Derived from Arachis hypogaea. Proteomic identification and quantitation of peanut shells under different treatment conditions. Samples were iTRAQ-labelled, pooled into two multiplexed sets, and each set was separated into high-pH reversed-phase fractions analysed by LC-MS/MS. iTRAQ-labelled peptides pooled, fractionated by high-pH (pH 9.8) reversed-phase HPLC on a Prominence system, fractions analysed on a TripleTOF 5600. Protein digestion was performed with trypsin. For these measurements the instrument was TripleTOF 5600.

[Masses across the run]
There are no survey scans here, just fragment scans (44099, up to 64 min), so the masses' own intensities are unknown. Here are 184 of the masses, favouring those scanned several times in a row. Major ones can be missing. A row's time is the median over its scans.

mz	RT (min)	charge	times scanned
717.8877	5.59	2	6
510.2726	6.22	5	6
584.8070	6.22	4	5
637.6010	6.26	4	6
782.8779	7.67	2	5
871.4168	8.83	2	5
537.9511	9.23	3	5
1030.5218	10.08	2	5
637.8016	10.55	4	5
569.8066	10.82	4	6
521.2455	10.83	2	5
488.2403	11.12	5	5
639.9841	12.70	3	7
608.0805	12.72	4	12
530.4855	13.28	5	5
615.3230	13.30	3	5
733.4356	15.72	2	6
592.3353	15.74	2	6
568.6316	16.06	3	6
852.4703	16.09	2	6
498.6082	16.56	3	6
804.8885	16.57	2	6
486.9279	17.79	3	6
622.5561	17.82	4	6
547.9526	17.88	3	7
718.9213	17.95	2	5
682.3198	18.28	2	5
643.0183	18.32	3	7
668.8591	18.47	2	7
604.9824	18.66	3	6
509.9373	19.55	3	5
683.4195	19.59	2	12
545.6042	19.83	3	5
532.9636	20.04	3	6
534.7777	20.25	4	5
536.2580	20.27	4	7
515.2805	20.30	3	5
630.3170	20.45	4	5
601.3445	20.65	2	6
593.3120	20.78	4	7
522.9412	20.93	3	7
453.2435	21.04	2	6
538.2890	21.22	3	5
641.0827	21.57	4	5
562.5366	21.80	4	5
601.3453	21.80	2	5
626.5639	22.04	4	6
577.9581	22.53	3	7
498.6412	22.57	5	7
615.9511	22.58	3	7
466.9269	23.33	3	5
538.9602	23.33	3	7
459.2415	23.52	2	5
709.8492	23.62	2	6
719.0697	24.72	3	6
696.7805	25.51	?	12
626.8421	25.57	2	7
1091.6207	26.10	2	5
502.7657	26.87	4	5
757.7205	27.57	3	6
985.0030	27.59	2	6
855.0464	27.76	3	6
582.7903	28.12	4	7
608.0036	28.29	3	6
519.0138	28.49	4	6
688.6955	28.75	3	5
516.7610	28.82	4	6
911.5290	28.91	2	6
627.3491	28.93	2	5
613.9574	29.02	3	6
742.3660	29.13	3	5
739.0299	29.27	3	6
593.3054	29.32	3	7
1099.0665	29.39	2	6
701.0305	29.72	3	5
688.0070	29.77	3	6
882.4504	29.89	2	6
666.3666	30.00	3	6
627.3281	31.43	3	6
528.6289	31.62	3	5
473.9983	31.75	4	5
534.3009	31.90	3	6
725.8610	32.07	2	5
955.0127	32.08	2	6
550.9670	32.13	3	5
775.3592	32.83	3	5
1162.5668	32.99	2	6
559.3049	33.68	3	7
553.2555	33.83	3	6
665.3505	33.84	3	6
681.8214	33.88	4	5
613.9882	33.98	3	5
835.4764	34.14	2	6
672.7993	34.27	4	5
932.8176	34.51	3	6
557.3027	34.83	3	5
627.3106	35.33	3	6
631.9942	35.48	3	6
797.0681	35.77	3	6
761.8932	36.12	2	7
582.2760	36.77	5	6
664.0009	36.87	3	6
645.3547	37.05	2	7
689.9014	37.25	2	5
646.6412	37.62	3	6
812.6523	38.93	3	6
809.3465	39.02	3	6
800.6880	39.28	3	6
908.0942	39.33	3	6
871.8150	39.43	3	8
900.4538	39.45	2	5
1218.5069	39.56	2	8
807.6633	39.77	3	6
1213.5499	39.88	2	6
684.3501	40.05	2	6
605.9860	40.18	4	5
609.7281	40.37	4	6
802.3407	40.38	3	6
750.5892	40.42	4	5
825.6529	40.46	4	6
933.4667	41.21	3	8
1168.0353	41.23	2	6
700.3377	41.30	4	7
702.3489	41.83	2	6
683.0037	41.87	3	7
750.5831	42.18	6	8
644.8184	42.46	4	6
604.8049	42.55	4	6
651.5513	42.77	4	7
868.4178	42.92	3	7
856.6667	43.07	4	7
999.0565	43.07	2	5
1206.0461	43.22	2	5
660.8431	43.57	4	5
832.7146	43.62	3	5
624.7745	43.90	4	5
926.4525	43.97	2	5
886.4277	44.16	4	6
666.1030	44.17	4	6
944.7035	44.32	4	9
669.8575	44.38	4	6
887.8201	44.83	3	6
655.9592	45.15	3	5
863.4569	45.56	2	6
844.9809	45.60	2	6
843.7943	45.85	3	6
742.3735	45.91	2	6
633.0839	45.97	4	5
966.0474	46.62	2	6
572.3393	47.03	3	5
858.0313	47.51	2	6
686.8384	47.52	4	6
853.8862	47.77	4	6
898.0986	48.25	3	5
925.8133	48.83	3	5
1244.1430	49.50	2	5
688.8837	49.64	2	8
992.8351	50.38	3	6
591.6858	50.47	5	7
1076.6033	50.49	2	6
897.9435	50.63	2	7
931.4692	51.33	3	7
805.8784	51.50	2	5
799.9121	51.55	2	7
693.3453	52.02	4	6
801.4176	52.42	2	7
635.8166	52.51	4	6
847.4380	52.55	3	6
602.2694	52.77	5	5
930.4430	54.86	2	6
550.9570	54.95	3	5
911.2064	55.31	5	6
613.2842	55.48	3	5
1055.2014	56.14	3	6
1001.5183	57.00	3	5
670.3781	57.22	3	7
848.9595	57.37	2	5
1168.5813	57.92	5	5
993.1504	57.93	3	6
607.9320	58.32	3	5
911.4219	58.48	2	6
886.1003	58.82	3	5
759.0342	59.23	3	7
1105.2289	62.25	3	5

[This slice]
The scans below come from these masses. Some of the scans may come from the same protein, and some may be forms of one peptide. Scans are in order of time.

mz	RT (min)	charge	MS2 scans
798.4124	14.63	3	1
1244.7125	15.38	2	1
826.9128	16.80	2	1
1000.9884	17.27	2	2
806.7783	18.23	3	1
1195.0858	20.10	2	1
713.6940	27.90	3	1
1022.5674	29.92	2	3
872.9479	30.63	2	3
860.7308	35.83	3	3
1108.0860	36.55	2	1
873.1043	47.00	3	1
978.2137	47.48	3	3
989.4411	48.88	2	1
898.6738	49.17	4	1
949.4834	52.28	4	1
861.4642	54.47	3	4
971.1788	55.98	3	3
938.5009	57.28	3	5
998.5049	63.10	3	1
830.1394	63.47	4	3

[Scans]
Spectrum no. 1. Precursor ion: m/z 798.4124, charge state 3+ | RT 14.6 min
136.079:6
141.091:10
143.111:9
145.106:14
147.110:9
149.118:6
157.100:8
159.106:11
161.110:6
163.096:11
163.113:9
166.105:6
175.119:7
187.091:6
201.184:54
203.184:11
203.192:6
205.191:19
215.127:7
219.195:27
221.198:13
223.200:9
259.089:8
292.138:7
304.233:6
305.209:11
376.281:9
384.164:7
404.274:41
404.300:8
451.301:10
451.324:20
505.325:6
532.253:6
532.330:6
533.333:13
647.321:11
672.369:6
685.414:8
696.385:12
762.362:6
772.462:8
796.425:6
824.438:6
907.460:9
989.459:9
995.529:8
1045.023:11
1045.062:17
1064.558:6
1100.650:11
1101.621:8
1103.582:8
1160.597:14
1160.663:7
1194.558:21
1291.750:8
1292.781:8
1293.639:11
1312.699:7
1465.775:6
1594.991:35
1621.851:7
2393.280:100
Ranked matches: {"[+304.2054]-VEYQTRPDATGVSSFK[+304.2054]": "99%"}
From: Dolichyl-diphosphooligosaccharide--protein glycosyltransferase subunit 1 (Ahy_A09g041478, A0A445BCW2)
Fragment ions: 404.274 = b1+ | 451.324 = y1+ | 533.333 = b2+ | 696.385 = b3+ | 376.281 = a1+ | 995.529 = y15++ | 772.462 = y4+ | 685.414 = y3+ | 1312.699 = y10+ | 1621.851 = b12+ | 1465.775 = b10+ | 824.438 = b4+ | 505.325 = a2+ | 1064.558 = b6-NH3+

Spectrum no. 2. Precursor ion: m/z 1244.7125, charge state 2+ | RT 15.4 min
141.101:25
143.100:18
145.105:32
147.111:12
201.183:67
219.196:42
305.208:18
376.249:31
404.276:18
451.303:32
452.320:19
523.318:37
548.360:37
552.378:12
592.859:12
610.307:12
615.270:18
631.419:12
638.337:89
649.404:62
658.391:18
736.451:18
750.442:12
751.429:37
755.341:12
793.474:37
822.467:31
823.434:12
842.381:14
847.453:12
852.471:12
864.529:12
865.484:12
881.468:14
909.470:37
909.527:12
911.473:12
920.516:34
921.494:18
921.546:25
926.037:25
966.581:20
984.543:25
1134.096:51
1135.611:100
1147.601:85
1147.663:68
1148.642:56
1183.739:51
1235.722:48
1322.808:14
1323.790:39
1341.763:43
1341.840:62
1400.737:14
Ranked matches: {"[+304.2054]-AFDLASK[+304.2054]PEGAGSPTK[+304.2054]": "98%"}
From: NAD(P)-binding domain-containing protein (Ahy_A04g019770, A0A445DGI7)
Fragment ions: 638.337 = b3+ | 1235.722 = prec-H2O++ | 1323.790 = b7-H2O+ | 793.474 = y5+ | 523.318 = b2+ | 751.429 = b4+ | 920.516 = b13++ | 376.249 = b1+ | 822.467 = b5+ | 921.546 = y7+ | 926.037 = y13++ | 736.451 = y4+ | 631.419 = y3-H2O+

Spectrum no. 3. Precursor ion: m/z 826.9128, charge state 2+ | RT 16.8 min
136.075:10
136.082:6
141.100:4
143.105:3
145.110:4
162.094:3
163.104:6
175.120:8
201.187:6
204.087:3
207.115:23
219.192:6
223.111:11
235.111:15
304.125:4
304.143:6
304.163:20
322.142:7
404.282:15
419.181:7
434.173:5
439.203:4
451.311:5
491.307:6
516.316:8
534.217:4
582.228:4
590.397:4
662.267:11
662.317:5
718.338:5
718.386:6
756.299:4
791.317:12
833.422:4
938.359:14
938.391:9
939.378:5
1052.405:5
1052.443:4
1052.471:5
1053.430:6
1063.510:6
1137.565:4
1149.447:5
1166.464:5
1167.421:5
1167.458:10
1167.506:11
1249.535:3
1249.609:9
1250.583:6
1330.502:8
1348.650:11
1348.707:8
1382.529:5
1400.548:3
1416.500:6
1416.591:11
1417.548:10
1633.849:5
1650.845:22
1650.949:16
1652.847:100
Ranked matches: {"[+304.2054]-VSVTEDSDELVR": "90%"}
From: Translation initiation factor eIF2B subunit epsilon (Ahy_A06g027457, A0A445CNQ1)
Fragment ions: 404.282 = b1+ | 1249.609 = y11+ | 175.120 = y1+ | 516.316 = y4+ | 718.386 = y6+ | 491.307 = b2+ | 1063.510 = y9+ | 1137.565 = b8+

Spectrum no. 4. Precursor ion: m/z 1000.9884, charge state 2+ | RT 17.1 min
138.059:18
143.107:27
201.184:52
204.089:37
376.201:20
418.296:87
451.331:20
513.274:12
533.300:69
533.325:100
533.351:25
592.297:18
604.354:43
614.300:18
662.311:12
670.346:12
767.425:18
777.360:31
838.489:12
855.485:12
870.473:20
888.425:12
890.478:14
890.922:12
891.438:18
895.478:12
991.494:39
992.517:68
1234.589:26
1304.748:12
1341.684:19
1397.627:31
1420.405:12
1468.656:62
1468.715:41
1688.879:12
Ranked matches: {"[+304.2054]-IDAYQDTLYTHSNR": "99%"}
From: Pectinesterase (Ahy_A05g025042, A0A445D7V0)
Fragment ions: 533.325 = b2+ | 418.296 = b1+ | 992.517 = b6-H2O+ | 1468.656 = y12+ | 604.354 = b3+ | 991.494 = y8+ | 1397.627 = y11+ | 777.360 = y6+ | 1234.589 = y10+ | 376.201 = y3+ | 614.300 = y5+ | 767.425 = b4+ | 895.478 = b5+

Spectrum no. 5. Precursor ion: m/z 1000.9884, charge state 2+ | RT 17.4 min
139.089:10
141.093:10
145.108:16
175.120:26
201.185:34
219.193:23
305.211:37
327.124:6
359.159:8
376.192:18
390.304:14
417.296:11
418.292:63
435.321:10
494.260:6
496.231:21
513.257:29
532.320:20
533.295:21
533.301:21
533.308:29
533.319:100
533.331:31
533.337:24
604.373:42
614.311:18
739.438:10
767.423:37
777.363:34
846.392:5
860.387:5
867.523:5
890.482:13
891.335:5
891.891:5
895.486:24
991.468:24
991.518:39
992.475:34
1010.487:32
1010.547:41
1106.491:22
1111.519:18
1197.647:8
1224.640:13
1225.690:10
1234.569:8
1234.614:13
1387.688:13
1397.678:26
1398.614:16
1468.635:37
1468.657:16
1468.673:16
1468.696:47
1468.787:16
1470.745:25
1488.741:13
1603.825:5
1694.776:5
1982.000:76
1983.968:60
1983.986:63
Same precursor as scan 4 and at about the same time. Shared peaks include that scan's b2+, b4+, b5+, y3+, y5+, y6+, y10+ and y12+.
Ranked matches: {"[+304.2054]-IDAYQDTLYTHSNR": "99%"}
From: Pectinesterase (Ahy_A05g025042, A0A445D7V0)
Fragment ions: 533.319 = b2+ | 418.292 = b1+ | 305.211 = intact tag | 767.423 = b4+ | 992.475 = prec-NH3++ | 777.363 = y6+ | 513.257 = y4+ | 175.120 = y1+ | 1470.745 = b10-H2O+ | 895.486 = b5+ | 496.231 = y4-NH3+ | 376.192 = y3+ | 614.311 = y5+ | 1468.673 = y12+ | 390.304 = a1+ | 1224.640 = b8+ | 1387.688 = b9+ | 1488.741 = b10+ | 1234.569 = y10+

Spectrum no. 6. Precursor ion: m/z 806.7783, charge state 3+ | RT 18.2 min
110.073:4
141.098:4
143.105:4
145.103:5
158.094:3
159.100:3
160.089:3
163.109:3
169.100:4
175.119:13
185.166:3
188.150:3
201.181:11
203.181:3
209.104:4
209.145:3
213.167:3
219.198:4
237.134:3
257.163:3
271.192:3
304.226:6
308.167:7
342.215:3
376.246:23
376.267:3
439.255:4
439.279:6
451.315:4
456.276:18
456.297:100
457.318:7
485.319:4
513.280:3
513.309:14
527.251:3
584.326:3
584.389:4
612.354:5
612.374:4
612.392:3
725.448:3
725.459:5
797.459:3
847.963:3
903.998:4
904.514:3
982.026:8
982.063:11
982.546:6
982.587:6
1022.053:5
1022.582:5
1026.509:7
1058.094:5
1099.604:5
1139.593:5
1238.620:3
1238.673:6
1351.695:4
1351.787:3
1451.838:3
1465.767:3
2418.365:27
Ranked matches: {"[+304.2054]-AHVIVIGATNRPNSIDPALR": "90%"}
From: Cell division cycle protein 48 (Ahy_A06g028577, A0A445CRD7)
Fragment ions: 456.297 = y4+ | 376.246 = b1+ | 513.309 = b2+ | 175.119 = y1+ | 982.063 = b16++ | 982.546 = y9+ | 1022.053 = b17-NH3++ | 725.459 = b4+ | 903.998 = y17++ | 485.319 = a2+ | 110.073 = immonium H | 612.374 = b3+ | 584.389 = a3+ | 342.215 = y3-NH3+ | 237.134 = int. HV | 158.094 = y1-NH3+

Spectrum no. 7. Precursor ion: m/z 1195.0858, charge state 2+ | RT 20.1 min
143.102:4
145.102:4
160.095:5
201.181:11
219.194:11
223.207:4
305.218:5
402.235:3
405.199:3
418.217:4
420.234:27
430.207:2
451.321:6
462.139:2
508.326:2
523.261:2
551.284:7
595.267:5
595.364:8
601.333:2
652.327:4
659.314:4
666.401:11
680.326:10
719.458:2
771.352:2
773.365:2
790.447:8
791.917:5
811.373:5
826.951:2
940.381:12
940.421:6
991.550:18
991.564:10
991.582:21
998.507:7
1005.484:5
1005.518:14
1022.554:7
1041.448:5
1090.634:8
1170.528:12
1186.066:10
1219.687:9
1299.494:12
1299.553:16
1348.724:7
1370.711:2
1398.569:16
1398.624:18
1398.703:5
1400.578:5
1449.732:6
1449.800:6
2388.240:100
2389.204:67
Ranked matches: {"[+304.2054]-DMEMETEEVPVEASGK[+304.2054]": "99%"}
From: Nucleolar protein 56 (Ahy_B05g075329, A0A444Z111)
Fragment ions: 420.234 = b1+ | 1398.624 = b9+ | 1299.553 = b8+ | 666.401 = y4+ | 991.564 = y7+ | 680.326 = b3+ | 1186.066 = prec-H2O++ | 1219.687 = y9+ | 595.364 = y3+ | 1090.634 = y8+ | 551.284 = b2+ | 1348.724 = y10+ | 1449.800 = y11+ | 940.421 = b5+ | 451.321 = y1+ | 811.373 = b4+ | 1041.448 = b6+ | 652.327 = a3+ | 601.333 = y9-H2O++

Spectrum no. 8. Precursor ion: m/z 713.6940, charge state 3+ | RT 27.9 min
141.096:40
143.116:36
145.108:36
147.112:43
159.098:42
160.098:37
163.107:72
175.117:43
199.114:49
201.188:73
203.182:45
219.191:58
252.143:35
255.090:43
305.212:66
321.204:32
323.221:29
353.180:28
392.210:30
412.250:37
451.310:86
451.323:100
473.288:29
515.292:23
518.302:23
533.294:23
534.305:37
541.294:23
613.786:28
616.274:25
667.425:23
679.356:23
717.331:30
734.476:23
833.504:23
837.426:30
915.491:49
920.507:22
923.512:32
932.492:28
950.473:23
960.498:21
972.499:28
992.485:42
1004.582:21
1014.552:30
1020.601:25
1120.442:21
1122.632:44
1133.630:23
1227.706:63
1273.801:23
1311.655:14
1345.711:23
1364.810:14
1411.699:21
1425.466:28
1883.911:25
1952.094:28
Ranked matches: no confident match

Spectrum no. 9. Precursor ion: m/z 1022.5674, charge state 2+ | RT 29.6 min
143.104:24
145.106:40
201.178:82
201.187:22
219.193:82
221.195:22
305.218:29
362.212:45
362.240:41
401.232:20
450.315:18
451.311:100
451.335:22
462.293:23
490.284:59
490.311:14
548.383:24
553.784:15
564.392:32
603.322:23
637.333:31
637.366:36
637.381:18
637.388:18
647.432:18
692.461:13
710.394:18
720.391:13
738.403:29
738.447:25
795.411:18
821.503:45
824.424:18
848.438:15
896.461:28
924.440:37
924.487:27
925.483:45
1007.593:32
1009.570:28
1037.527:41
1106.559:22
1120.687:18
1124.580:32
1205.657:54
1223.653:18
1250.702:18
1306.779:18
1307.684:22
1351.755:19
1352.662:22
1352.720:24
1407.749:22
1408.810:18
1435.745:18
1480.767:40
Ranked matches: {"[+304.2054]-GGAFTGEISVEQLK[+304.2054]": "99%"}
From: Triosephosphate isomerase (Ahy_B06g082725, A0A444YP41)
Fragment ions: 451.311 = y1+ | 490.284 = b3+ | 1205.657 = b10-H2O+ | 821.503 = y4+ | 362.240 = b1+ | 1480.767 = b12+ | 637.366 = b4+ | 1124.580 = b9+ | 564.392 = y2+ | 1007.593 = y6+ | 738.403 = b5+ | 924.487 = b7+ | 1352.720 = b11+ | 462.293 = a3+ | 1106.559 = b9-H2O+ | 1223.653 = b10+ | 1120.687 = y7+ | 692.461 = y3+ | 720.391 = b5-H2O+

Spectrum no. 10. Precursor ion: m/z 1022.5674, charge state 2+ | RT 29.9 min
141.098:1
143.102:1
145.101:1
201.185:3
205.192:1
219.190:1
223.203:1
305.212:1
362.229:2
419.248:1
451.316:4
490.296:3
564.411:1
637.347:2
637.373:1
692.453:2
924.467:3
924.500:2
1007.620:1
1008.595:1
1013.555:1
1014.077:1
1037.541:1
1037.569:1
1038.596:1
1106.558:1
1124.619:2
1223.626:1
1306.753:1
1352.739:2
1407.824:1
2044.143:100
The same precursor as scan 9 and at about the same time. Recurring here: scan 9's b3+, b4+, b7+, y1+ and y3+.
Ranked matches: {"[+304.2054]-GGAFTGEISVEQLK[+304.2054]": "99%"}
From: Triosephosphate isomerase (Ahy_B06g082725, A0A444YP41)
Fragment ions: 451.316 = y1+ | 924.467 = b7+ | 490.296 = b3+ | 362.229 = b1+ | 692.453 = y3+ | 1007.620 = y6+ | 564.411 = y2+ | 419.248 = b2+ | 637.373 = b4+ | 1014.077 = prec-NH3++ | 1106.558 = b9-H2O+ | 1407.824 = y10+ | 305.212 = intact tag | 1037.569 = b8+ | 1306.753 = y9+ | 1013.555 = prec-H2O++

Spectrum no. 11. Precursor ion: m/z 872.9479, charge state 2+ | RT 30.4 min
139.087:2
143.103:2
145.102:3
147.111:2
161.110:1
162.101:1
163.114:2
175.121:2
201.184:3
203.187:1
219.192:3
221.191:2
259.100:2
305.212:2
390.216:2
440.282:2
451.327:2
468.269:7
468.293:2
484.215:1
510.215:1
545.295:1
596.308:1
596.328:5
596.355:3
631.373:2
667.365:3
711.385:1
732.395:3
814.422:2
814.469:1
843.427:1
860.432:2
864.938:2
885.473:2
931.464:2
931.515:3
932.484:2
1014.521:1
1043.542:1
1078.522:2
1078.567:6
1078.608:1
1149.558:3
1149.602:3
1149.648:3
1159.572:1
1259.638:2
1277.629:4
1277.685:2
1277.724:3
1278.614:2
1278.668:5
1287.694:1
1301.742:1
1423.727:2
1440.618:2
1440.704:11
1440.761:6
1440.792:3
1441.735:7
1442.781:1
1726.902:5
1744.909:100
Ranked matches: {"[+304.2054]-YQAFAQTLQQSR": "99%"}
From: Cell division cycle protein 48 (Ahy_A06g028577, A0A445CRD7)
Fragment ions: 468.269 = b1+ | 1078.567 = y9+ | 596.328 = b2+ | 667.365 = b3+ | 1149.602 = y10+ | 732.395 = y6+ | 440.282 = a1+ | 1259.638 = y11-H2O+ | 175.121 = y1+ | 1277.685 = y11+ | 390.216 = y3+ | 305.212 = intact tag | 885.473 = b5+ | 843.427 = y7-NH3+

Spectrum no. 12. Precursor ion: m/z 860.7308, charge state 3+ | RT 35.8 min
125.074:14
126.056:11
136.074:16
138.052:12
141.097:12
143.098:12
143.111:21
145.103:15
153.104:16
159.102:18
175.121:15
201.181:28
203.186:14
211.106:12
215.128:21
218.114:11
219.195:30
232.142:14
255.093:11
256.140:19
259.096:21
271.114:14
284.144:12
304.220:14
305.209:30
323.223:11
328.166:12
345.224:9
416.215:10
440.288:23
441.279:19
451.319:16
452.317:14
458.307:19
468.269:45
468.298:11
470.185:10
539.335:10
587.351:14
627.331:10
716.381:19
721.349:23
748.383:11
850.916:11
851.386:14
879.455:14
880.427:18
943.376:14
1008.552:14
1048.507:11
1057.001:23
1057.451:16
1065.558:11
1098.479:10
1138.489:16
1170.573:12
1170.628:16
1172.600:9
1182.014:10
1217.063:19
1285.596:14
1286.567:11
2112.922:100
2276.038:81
Ranked matches: {"[+304.2054]-YPWEGSDRDYQYEELLGR": "99%"}
From: Eukaryotic translation initiation factor 2 subunit beta (Ahy_B01g051586, A0A445AMK2)
Fragment ions: 2112.922 = y17+ | 468.269 = b1+ | 305.209 = intact tag | 440.288 = a1+ | 1057.001 = y17++ | 721.349 = y11++ | 458.307 = y4+ | 441.279 = y4-NH3+ | 716.381 = y6+ | 136.074 = immonium Y | 175.121 = y1+ | 587.351 = y5+ | 851.386 = b11++ | 232.142 = y2+ | 879.455 = y7+ | 1285.596 = y10+ | 1170.573 = y9+ | 345.224 = y3+

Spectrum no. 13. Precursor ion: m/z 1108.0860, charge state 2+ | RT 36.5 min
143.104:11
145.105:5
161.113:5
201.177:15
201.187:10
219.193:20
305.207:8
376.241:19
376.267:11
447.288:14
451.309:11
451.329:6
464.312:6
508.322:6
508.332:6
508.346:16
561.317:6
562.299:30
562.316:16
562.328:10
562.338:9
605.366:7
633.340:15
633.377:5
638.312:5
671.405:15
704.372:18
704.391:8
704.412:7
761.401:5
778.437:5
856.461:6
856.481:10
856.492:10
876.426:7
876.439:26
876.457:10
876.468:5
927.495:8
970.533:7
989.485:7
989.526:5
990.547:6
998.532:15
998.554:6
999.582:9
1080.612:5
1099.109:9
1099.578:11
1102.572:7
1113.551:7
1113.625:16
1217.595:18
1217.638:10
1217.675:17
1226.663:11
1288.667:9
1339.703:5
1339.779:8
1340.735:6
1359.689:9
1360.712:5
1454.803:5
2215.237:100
Ranked matches: {"[+304.2054]-AADAAGDLLDAAGQYGK[+304.2054]": "99%"}
From: Nodulin-related protein 1 (Ahy_B03g062506, A0A444ZUV7)
Fragment ions: 876.439 = b7+ | 562.316 = b3+ | 508.346 = y2+ | 671.405 = y3+ | 633.340 = b4+ | 447.288 = b2+ | 1099.578 = prec-NH3++ | 1226.663 = y9+ | 1217.638 = b10+ | 856.481 = y5+ | 1359.689 = b12+ | 1099.109 = prec-H2O++ | 1288.667 = b11+ | 704.391 = b5+ | 1339.779 = y10+ | 998.554 = y7+ | 1454.803 = y11+ | 761.401 = b6+ | 989.526 = b8+

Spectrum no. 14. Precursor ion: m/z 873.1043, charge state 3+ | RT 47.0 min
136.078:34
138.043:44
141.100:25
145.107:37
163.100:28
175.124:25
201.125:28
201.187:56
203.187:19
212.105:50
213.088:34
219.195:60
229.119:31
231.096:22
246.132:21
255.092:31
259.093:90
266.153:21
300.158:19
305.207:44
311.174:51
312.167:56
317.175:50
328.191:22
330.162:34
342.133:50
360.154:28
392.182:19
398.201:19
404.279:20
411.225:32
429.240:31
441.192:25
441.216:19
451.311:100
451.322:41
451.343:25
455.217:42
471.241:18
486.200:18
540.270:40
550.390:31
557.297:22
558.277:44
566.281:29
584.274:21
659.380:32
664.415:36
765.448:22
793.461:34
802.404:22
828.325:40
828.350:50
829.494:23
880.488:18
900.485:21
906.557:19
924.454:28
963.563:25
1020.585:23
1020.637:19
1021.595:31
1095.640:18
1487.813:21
Ranked matches: {"ETVVEVPNVSWEDIGGLENVK[+304.2054]": "99%"}
From: Cell division cycle protein 48 (Ahy_A06g028577, A0A445CRD7)
Fragment ions: 558.277 = b5+ | 451.322 = y1+ | 540.270 = b5-H2O+ | 213.088 = b2-H2O+ | 330.162 = b3+ | 793.461 = y4+ | 411.225 = b4-H2O+ | 550.390 = y2+ | 429.240 = b4+ | 963.563 = y6+ | 1020.585 = y7+ | 231.096 = b2+ | 906.557 = y5+

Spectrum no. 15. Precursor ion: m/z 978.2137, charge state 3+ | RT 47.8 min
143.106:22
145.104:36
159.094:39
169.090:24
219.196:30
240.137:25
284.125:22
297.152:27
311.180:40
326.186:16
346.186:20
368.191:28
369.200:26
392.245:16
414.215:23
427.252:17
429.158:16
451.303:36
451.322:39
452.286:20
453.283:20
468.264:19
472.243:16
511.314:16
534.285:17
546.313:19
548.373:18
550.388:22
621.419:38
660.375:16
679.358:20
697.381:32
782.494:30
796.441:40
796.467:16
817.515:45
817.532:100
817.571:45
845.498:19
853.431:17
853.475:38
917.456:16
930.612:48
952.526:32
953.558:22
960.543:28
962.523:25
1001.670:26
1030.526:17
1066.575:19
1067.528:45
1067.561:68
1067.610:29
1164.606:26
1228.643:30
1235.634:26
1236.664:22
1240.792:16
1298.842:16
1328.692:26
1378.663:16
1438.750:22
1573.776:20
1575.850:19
Ranked matches: {"[+304.2054]-SFSAVGVDPAIMGVGPAAAIPVAVK[+304.2054]": "99%"}
From: acetyl-CoA C-acyltransferase (PKT, A0A0R4UXQ1)
Fragment ions: 817.532 = y5+ | 1067.561 = b8+ | 930.612 = y6+ | 796.441 = b5+ | 451.322 = y1+ | 853.475 = b6+ | 621.419 = y3+ | 697.381 = b4+ | 952.526 = b7+ | 297.152 = int. GPAA | 1001.670 = y7+ | 1235.634 = b10+ | 1164.606 = b9+ | 284.125 = int. DPA | 550.388 = y2+ | 679.358 = b4-H2O+ | 511.314 = a2+ | 1240.792 = y10+ | 392.245 = b1+

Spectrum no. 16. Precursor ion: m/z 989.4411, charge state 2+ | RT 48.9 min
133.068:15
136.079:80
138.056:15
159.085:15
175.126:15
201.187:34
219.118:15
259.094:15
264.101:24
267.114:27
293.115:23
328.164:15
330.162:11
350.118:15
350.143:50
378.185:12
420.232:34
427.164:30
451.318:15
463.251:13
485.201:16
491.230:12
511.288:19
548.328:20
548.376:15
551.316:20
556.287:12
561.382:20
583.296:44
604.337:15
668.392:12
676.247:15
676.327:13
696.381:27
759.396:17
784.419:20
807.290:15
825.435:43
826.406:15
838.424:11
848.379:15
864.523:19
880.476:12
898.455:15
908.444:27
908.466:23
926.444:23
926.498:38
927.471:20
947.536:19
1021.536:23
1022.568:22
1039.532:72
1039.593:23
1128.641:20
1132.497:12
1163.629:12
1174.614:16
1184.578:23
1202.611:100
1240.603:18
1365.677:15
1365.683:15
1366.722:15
Ranked matches: {"[+304.2054]-DYLETLYYGEYMN": "99%"}
From: Pectinesterase (Ahy_A05g025042, A0A445D7V0)
Fragment ions: 1202.611 = b7+ | 583.296 = b2+ | 825.435 = b4+ | 420.232 = b1+ | 427.164 = y3+ | 696.381 = b3+ | 264.101 = y2+ | 908.466 = b5-H2O+ | 1021.536 = b6-H2O+ | 1365.683 = b8+ | 668.392 = a3+

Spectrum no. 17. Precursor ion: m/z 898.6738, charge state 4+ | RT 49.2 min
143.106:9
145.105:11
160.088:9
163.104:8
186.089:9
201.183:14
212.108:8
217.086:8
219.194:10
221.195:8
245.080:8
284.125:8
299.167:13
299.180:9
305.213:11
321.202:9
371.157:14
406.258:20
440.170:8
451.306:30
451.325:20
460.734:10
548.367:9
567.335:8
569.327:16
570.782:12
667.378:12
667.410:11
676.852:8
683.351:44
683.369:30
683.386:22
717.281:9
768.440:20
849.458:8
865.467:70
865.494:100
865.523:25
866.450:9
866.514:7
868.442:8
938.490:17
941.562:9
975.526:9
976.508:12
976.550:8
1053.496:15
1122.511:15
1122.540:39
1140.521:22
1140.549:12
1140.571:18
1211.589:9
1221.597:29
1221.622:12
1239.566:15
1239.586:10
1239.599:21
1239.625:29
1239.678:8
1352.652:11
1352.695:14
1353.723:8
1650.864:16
Ranked matches: {"[+304.2054]-TYNPSADSVIGQLASAMDEDTQQPTTDK[+304.2054]": "90%"}
From: Nop domain-containing protein (Ahy_B03g068066, A0A445A8J7)
Fragment ions: 865.494 = y5+ | 1122.540 = b8-H2O+ | 683.369 = b3+ | 1239.625 = b9+ | 1221.597 = b9-H2O+ | 768.440 = y4+ | 451.325 = y1+ | 406.258 = b1+ | 938.490 = b6+ | 1650.864 = b13+ | 569.327 = b2+ | 1053.496 = b7+ | 371.157 = int. PSAD | 1352.695 = b10+ | 976.508 = y6-NH3+ | 1140.549 = b8+ | 305.213 = intact tag | 975.526 = y6-H2O+

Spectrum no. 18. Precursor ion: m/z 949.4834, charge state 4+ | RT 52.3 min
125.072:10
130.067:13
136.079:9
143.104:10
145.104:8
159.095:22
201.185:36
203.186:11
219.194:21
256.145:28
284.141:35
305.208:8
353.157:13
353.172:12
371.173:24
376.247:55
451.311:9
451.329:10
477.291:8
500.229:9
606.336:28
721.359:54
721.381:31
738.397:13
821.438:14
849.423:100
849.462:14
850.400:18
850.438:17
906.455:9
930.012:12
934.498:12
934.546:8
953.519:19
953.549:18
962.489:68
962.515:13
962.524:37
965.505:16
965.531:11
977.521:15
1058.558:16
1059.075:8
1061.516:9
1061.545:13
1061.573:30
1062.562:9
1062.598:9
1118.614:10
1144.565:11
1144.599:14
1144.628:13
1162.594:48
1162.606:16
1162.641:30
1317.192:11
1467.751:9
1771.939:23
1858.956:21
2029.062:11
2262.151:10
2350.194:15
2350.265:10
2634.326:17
Ranked matches: {"[+304.2054]-ATEDQLVTPWSFSVASGYTLLRDPQYNK[+304.2054]": "99%"}
From: Malic enzyme (Ahy_A05g023259, A0A445D2W2)
Fragment ions: 849.423 = b5+ | 376.247 = b1+ | 721.359 = b4+ | 1061.573 = b7+ | 1162.641 = b8+ | 606.336 = b3+ | 1771.939 = y12+ | 953.549 = y5+ | 1058.558 = y16++ | 849.462 = y11-NH3++ | 1144.628 = b8-H2O+ | 962.515 = b6+ | 930.012 = y13++ | 1317.192 = y20++ | 2029.062 = y15+ | 965.531 = y14++ | 2350.265 = y18+ | 451.311 = y1+ | 477.291 = b2+

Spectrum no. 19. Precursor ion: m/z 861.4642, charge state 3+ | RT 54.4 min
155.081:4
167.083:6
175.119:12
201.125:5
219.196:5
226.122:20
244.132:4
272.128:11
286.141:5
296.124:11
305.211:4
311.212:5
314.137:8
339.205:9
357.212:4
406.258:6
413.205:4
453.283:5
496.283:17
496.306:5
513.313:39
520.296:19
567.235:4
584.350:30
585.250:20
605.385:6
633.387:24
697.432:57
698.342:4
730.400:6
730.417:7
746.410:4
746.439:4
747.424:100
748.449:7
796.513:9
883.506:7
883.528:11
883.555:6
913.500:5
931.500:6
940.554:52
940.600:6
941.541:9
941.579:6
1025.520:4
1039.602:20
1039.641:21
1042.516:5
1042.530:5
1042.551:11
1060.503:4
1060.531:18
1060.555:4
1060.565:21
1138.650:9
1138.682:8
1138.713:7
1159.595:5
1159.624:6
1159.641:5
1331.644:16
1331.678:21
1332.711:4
Ranked matches: {"[+304.2054]-TNLNPSEVGDIVVGSVLAPGALR": "99%"}
From: acetyl-CoA C-acyltransferase (PKT, A0A0R4UXQ1)
Fragment ions: 747.424 = b4+ | 697.432 = y7+ | 940.554 = y10+ | 513.313 = y5+ | 584.350 = y6+ | 633.387 = b3+ | 1039.641 = y11+ | 1331.678 = b10+ | 585.250 = int. PSEVGD | 520.296 = b2+ | 496.283 = y5-NH3+ | 175.119 = y1+ | 883.528 = y9+ | 296.124 = int. PSE-H2O | 1042.551 = b7-H2O+ | 796.513 = y8+ | 1138.682 = y12+ | 314.137 = int. PSE | 730.400 = b4-NH3+ | 406.258 = b1+ | 605.385 = a3+ | 931.500 = b6+ | 1159.624 = b8+ | 913.500 = b6-H2O+ | 286.141 = int. EVG | 155.081 = int. PG | 357.212 = int. GSVL | 413.205 = int. PSEV | 305.211 = intact tag | 1060.555 = b7+

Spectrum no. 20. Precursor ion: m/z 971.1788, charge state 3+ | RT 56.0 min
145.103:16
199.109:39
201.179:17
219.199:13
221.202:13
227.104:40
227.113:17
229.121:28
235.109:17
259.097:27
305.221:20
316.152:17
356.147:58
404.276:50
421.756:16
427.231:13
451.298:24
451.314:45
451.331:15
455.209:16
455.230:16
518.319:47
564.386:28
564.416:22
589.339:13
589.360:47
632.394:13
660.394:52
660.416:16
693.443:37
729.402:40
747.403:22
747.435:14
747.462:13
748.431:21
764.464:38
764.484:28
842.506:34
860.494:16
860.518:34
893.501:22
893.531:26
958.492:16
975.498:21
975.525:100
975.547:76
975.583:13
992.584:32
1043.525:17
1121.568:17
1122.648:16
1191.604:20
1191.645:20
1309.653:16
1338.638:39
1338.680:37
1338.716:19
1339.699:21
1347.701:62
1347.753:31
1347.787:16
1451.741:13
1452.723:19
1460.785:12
Ranked matches: {"[+304.2054]-VNAASLDFSEILPEEVEAELK[+304.2054]": "99%"}
From: Nop domain-containing protein (Ahy_B03g068066, A0A445A8J7)
Fragment ions: 975.547 = b7+ | 356.147 = int. PEE | 660.394 = b4+ | 404.276 = b1+ | 589.360 = b3+ | 518.319 = b2+ | 451.314 = y1+ | 1338.680 = b10+ | 693.443 = y3+ | 842.506 = b6-H2O+ | 860.518 = b6+ | 992.584 = y6+ | 1347.753 = y9+ | 764.484 = y4+ | 893.531 = y5+ | 1191.645 = b9-H2O+ | 316.152 = int. SLD | 747.435 = b5+ | 747.462 = y4-NH3+ | 1451.741 = b11+ | 975.583 = y6-NH3+

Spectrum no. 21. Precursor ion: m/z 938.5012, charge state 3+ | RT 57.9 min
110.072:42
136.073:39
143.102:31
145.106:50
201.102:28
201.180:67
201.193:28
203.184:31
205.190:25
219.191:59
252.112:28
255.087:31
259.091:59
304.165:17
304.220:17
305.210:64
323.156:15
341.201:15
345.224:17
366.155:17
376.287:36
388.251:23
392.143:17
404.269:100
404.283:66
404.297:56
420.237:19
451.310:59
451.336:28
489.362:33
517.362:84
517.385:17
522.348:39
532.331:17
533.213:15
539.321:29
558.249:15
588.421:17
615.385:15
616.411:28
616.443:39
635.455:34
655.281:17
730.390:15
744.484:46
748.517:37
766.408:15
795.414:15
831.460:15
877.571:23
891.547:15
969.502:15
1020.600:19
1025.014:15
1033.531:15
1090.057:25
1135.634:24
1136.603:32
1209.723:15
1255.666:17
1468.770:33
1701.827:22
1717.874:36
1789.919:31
Ranked matches: {"[+304.2054]-VLVQFEDFANHNAFELLAK[+304.2054]": "99%"}
From: Malic enzyme (Ahy_A05g023259, A0A445D2W2)
Fragment ions: 517.362 = b2+ | 404.283 = b1+ | 305.210 = intact tag | 451.310 = y1+ | 744.484 = b4+ | 110.072 = immonium H | 522.348 = y2+ | 616.443 = b3+ | 748.517 = y4+ | 376.287 = a1+ | 489.362 = a2+ | 1789.919 = b13+ | 1090.057 = b16++ | 1135.634 = b7+ | 877.571 = y5+ | 1701.827 = b12-NH3+ | 1020.600 = b6+ | 392.143 = int. FED | 891.547 = b5+ | 1025.014 = b15-NH3++ | 1209.723 = y8+ | 831.460 = y12-NH3++ | 1033.531 = b15++

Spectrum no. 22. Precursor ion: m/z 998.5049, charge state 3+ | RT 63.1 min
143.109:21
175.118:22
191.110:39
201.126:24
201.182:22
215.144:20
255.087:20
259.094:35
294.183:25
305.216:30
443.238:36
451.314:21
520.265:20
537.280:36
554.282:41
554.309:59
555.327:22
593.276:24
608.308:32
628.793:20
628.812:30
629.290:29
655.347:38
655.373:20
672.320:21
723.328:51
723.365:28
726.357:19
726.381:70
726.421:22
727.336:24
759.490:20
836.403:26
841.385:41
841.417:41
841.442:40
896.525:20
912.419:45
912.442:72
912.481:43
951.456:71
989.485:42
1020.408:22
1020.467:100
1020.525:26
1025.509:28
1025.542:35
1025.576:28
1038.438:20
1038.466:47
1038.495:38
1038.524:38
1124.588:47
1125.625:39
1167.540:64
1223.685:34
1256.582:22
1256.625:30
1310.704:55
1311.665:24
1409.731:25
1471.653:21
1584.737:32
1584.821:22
Ranked matches: {"[+304.2054]-STDDLN[+0.9840]SFASQLVSVVLADATPAGGPR": "95%"}
From: Protein kinase domain-containing protein (Ahy_A07g034302, A0A445CBV1)
Fragment ions: 1020.467 = b7-H2O+ | 912.442 = y10+ | 951.456 = b6+ | 726.381 = y8+ | 1167.540 = b8-H2O+ | 554.309 = y6+ | 1310.704 = y14+ | 1124.588 = y12+ | 841.417 = y9+ | 655.347 = y7+ | 1038.495 = b7+ | 537.280 = y6-NH3+ | 1025.542 = y11+ | 1223.685 = y13+ | 608.308 = b3+ | 175.118 = y1+ | 1256.582 = b9+

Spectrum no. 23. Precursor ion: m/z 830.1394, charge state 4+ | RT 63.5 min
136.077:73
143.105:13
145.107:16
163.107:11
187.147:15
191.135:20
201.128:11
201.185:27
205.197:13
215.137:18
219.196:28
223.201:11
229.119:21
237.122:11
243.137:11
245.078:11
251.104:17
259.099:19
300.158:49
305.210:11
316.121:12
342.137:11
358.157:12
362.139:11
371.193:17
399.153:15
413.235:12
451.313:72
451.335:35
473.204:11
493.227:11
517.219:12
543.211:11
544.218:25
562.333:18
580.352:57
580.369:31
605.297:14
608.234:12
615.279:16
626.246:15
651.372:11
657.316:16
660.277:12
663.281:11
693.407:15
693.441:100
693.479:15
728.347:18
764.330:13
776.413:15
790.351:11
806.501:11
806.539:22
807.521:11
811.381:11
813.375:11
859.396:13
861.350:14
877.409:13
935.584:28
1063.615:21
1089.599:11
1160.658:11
Ranked matches: {"IDAIDEATYTYDYTISGGTGFQEILEK[+304.2054]": "90%"}
From: Ara h 8 allergen isoform (Ahy_Scaffold6g108211, B0YIU5)
Fragment ions: 693.441 = y3+ | 136.077 = immonium Y | 451.313 = y1+ | 300.158 = b3+ | 580.369 = y2+ | 935.584 = y5+ | 806.539 = y4+ | 229.119 = b2+ | 1063.615 = y6+ | 728.347 = b7+ | 371.193 = int. QEI | 657.316 = b6+ | 776.413 = y12-H2O++ | 413.235 = b4+ | 811.381 = b8-H2O+ | 543.211 = int. YTYD

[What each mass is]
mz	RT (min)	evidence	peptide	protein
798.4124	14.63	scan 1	[+304.2054]-VEYQTRPDATGVSSFK[+304.2054]	Dolichyl-diphosphooligosaccharide--protein glycosyltransferase subunit 1 (A0A445BCW2)
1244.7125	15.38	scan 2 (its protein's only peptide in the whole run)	[+304.2054]-AFDLASK[+304.2054]PEGAGSPTK[+304.2054]	NAD(P)-binding domain-containing protein (A0A445DGI7) (rests on one peptide)
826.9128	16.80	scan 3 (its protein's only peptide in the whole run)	[+304.2054]-VSVTEDSDELVR	Translation initiation factor eIF2B subunit epsilon (A0A445CNQ1) (rests on one peptide)
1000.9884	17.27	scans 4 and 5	[+304.2054]-IDAYQDTLYTHSNR	Pectinesterase (A0A445D7V0)
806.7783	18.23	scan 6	[+304.2054]-AHVIVIGATNRPNSIDPALR	Cell division cycle protein 48 (A0A445CRD7)
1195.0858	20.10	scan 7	[+304.2054]-DMEMETEEVPVEASGK[+304.2054]	Nucleolar protein 56 (A0A444Z111)
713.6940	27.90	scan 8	unknown	-
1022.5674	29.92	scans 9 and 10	[+304.2054]-GGAFTGEISVEQLK[+304.2054]	Triosephosphate isomerase (A0A444YP41)
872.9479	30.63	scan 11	[+304.2054]-YQAFAQTLQQSR	Cell division cycle protein 48 (A0A445CRD7)
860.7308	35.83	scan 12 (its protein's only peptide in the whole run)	[+304.2054]-YPWEGSDRDYQYEELLGR	Eukaryotic translation initiation factor 2 subunit beta (A0A445AMK2) (rests on one peptide)
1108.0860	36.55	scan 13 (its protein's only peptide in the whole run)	[+304.2054]-AADAAGDLLDAAGQYGK[+304.2054]	Nodulin-related protein 1 (A0A444ZUV7) (rests on one peptide)
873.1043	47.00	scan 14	ETVVEVPNVSWEDIGGLENVK[+304.2054]	Cell division cycle protein 48 (A0A445CRD7)
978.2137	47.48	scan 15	[+304.2054]-SFSAVGVDPAIMGVGPAAAIPVAVK[+304.2054]	PKT
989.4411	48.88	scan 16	[+304.2054]-DYLETLYYGEYMN	Pectinesterase (A0A445D7V0)
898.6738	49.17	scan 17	[+304.2054]-TYNPSADSVIGQLASAMDEDTQQPTTDK[+304.2054]	Nop domain-containing protein (A0A445A8J7)
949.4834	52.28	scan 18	[+304.2054]-ATEDQLVTPWSFSVASGYTLLRDPQYNK[+304.2054]	Malic enzyme (A0A445D2W2)
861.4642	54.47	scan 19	[+304.2054]-TNLNPSEVGDIVVGSVLAPGALR	PKT
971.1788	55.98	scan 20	[+304.2054]-VNAASLDFSEILPEEVEAELK[+304.2054]	Nop domain-containing protein (A0A445A8J7)
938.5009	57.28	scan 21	[+304.2054]-VLVQFEDFANHNAFELLAK[+304.2054]	Malic enzyme (A0A445D2W2)
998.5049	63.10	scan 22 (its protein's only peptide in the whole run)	[+304.2054]-STDDLN[+0.9840]SFASQLVSVVLADATPAGGPR	Protein kinase domain-containing protein (A0A445CBV1) (rests on one peptide)
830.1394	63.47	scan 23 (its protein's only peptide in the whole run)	IDAIDEATYTYDYTISGGTGFQEILEK[+304.2054]	Ara h 8 allergen isoform (B0YIU5) (rests on one peptide)

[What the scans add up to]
- Scans 4, 5 and 16: 2 peptides of Pectinesterase (Ahy_A05g025042, A0A445D7V0). These scans cover residues 363-376 and 490-502 of its 553 residues.
- Scans 6, 11 and 14: 3 peptides of Cell division cycle protein 48 (Ahy_A06g028577, A0A445CRD7). These scans cover residues 354-373, 481-501 and 770-781 of its 817 residues.
- Scans 15 and 19: 2 peptides of acetyl-CoA C-acyltransferase (PKT, A0A0R4UXQ1). These scans cover residues 91-113 and 323-347 of its 463 residues.
- Scans 17 and 20: 2 peptides of Nop domain-containing protein (Ahy_B03g068066, A0A445A8J7). These scans cover residues 213-233 and 434-461 of its 553 residues.
- Scans 18 and 21: 2 peptides of Malic enzyme (Ahy_A05g023259, A0A445D2W2). These scans cover residues 36-63 and 292-310 of its 606 residues.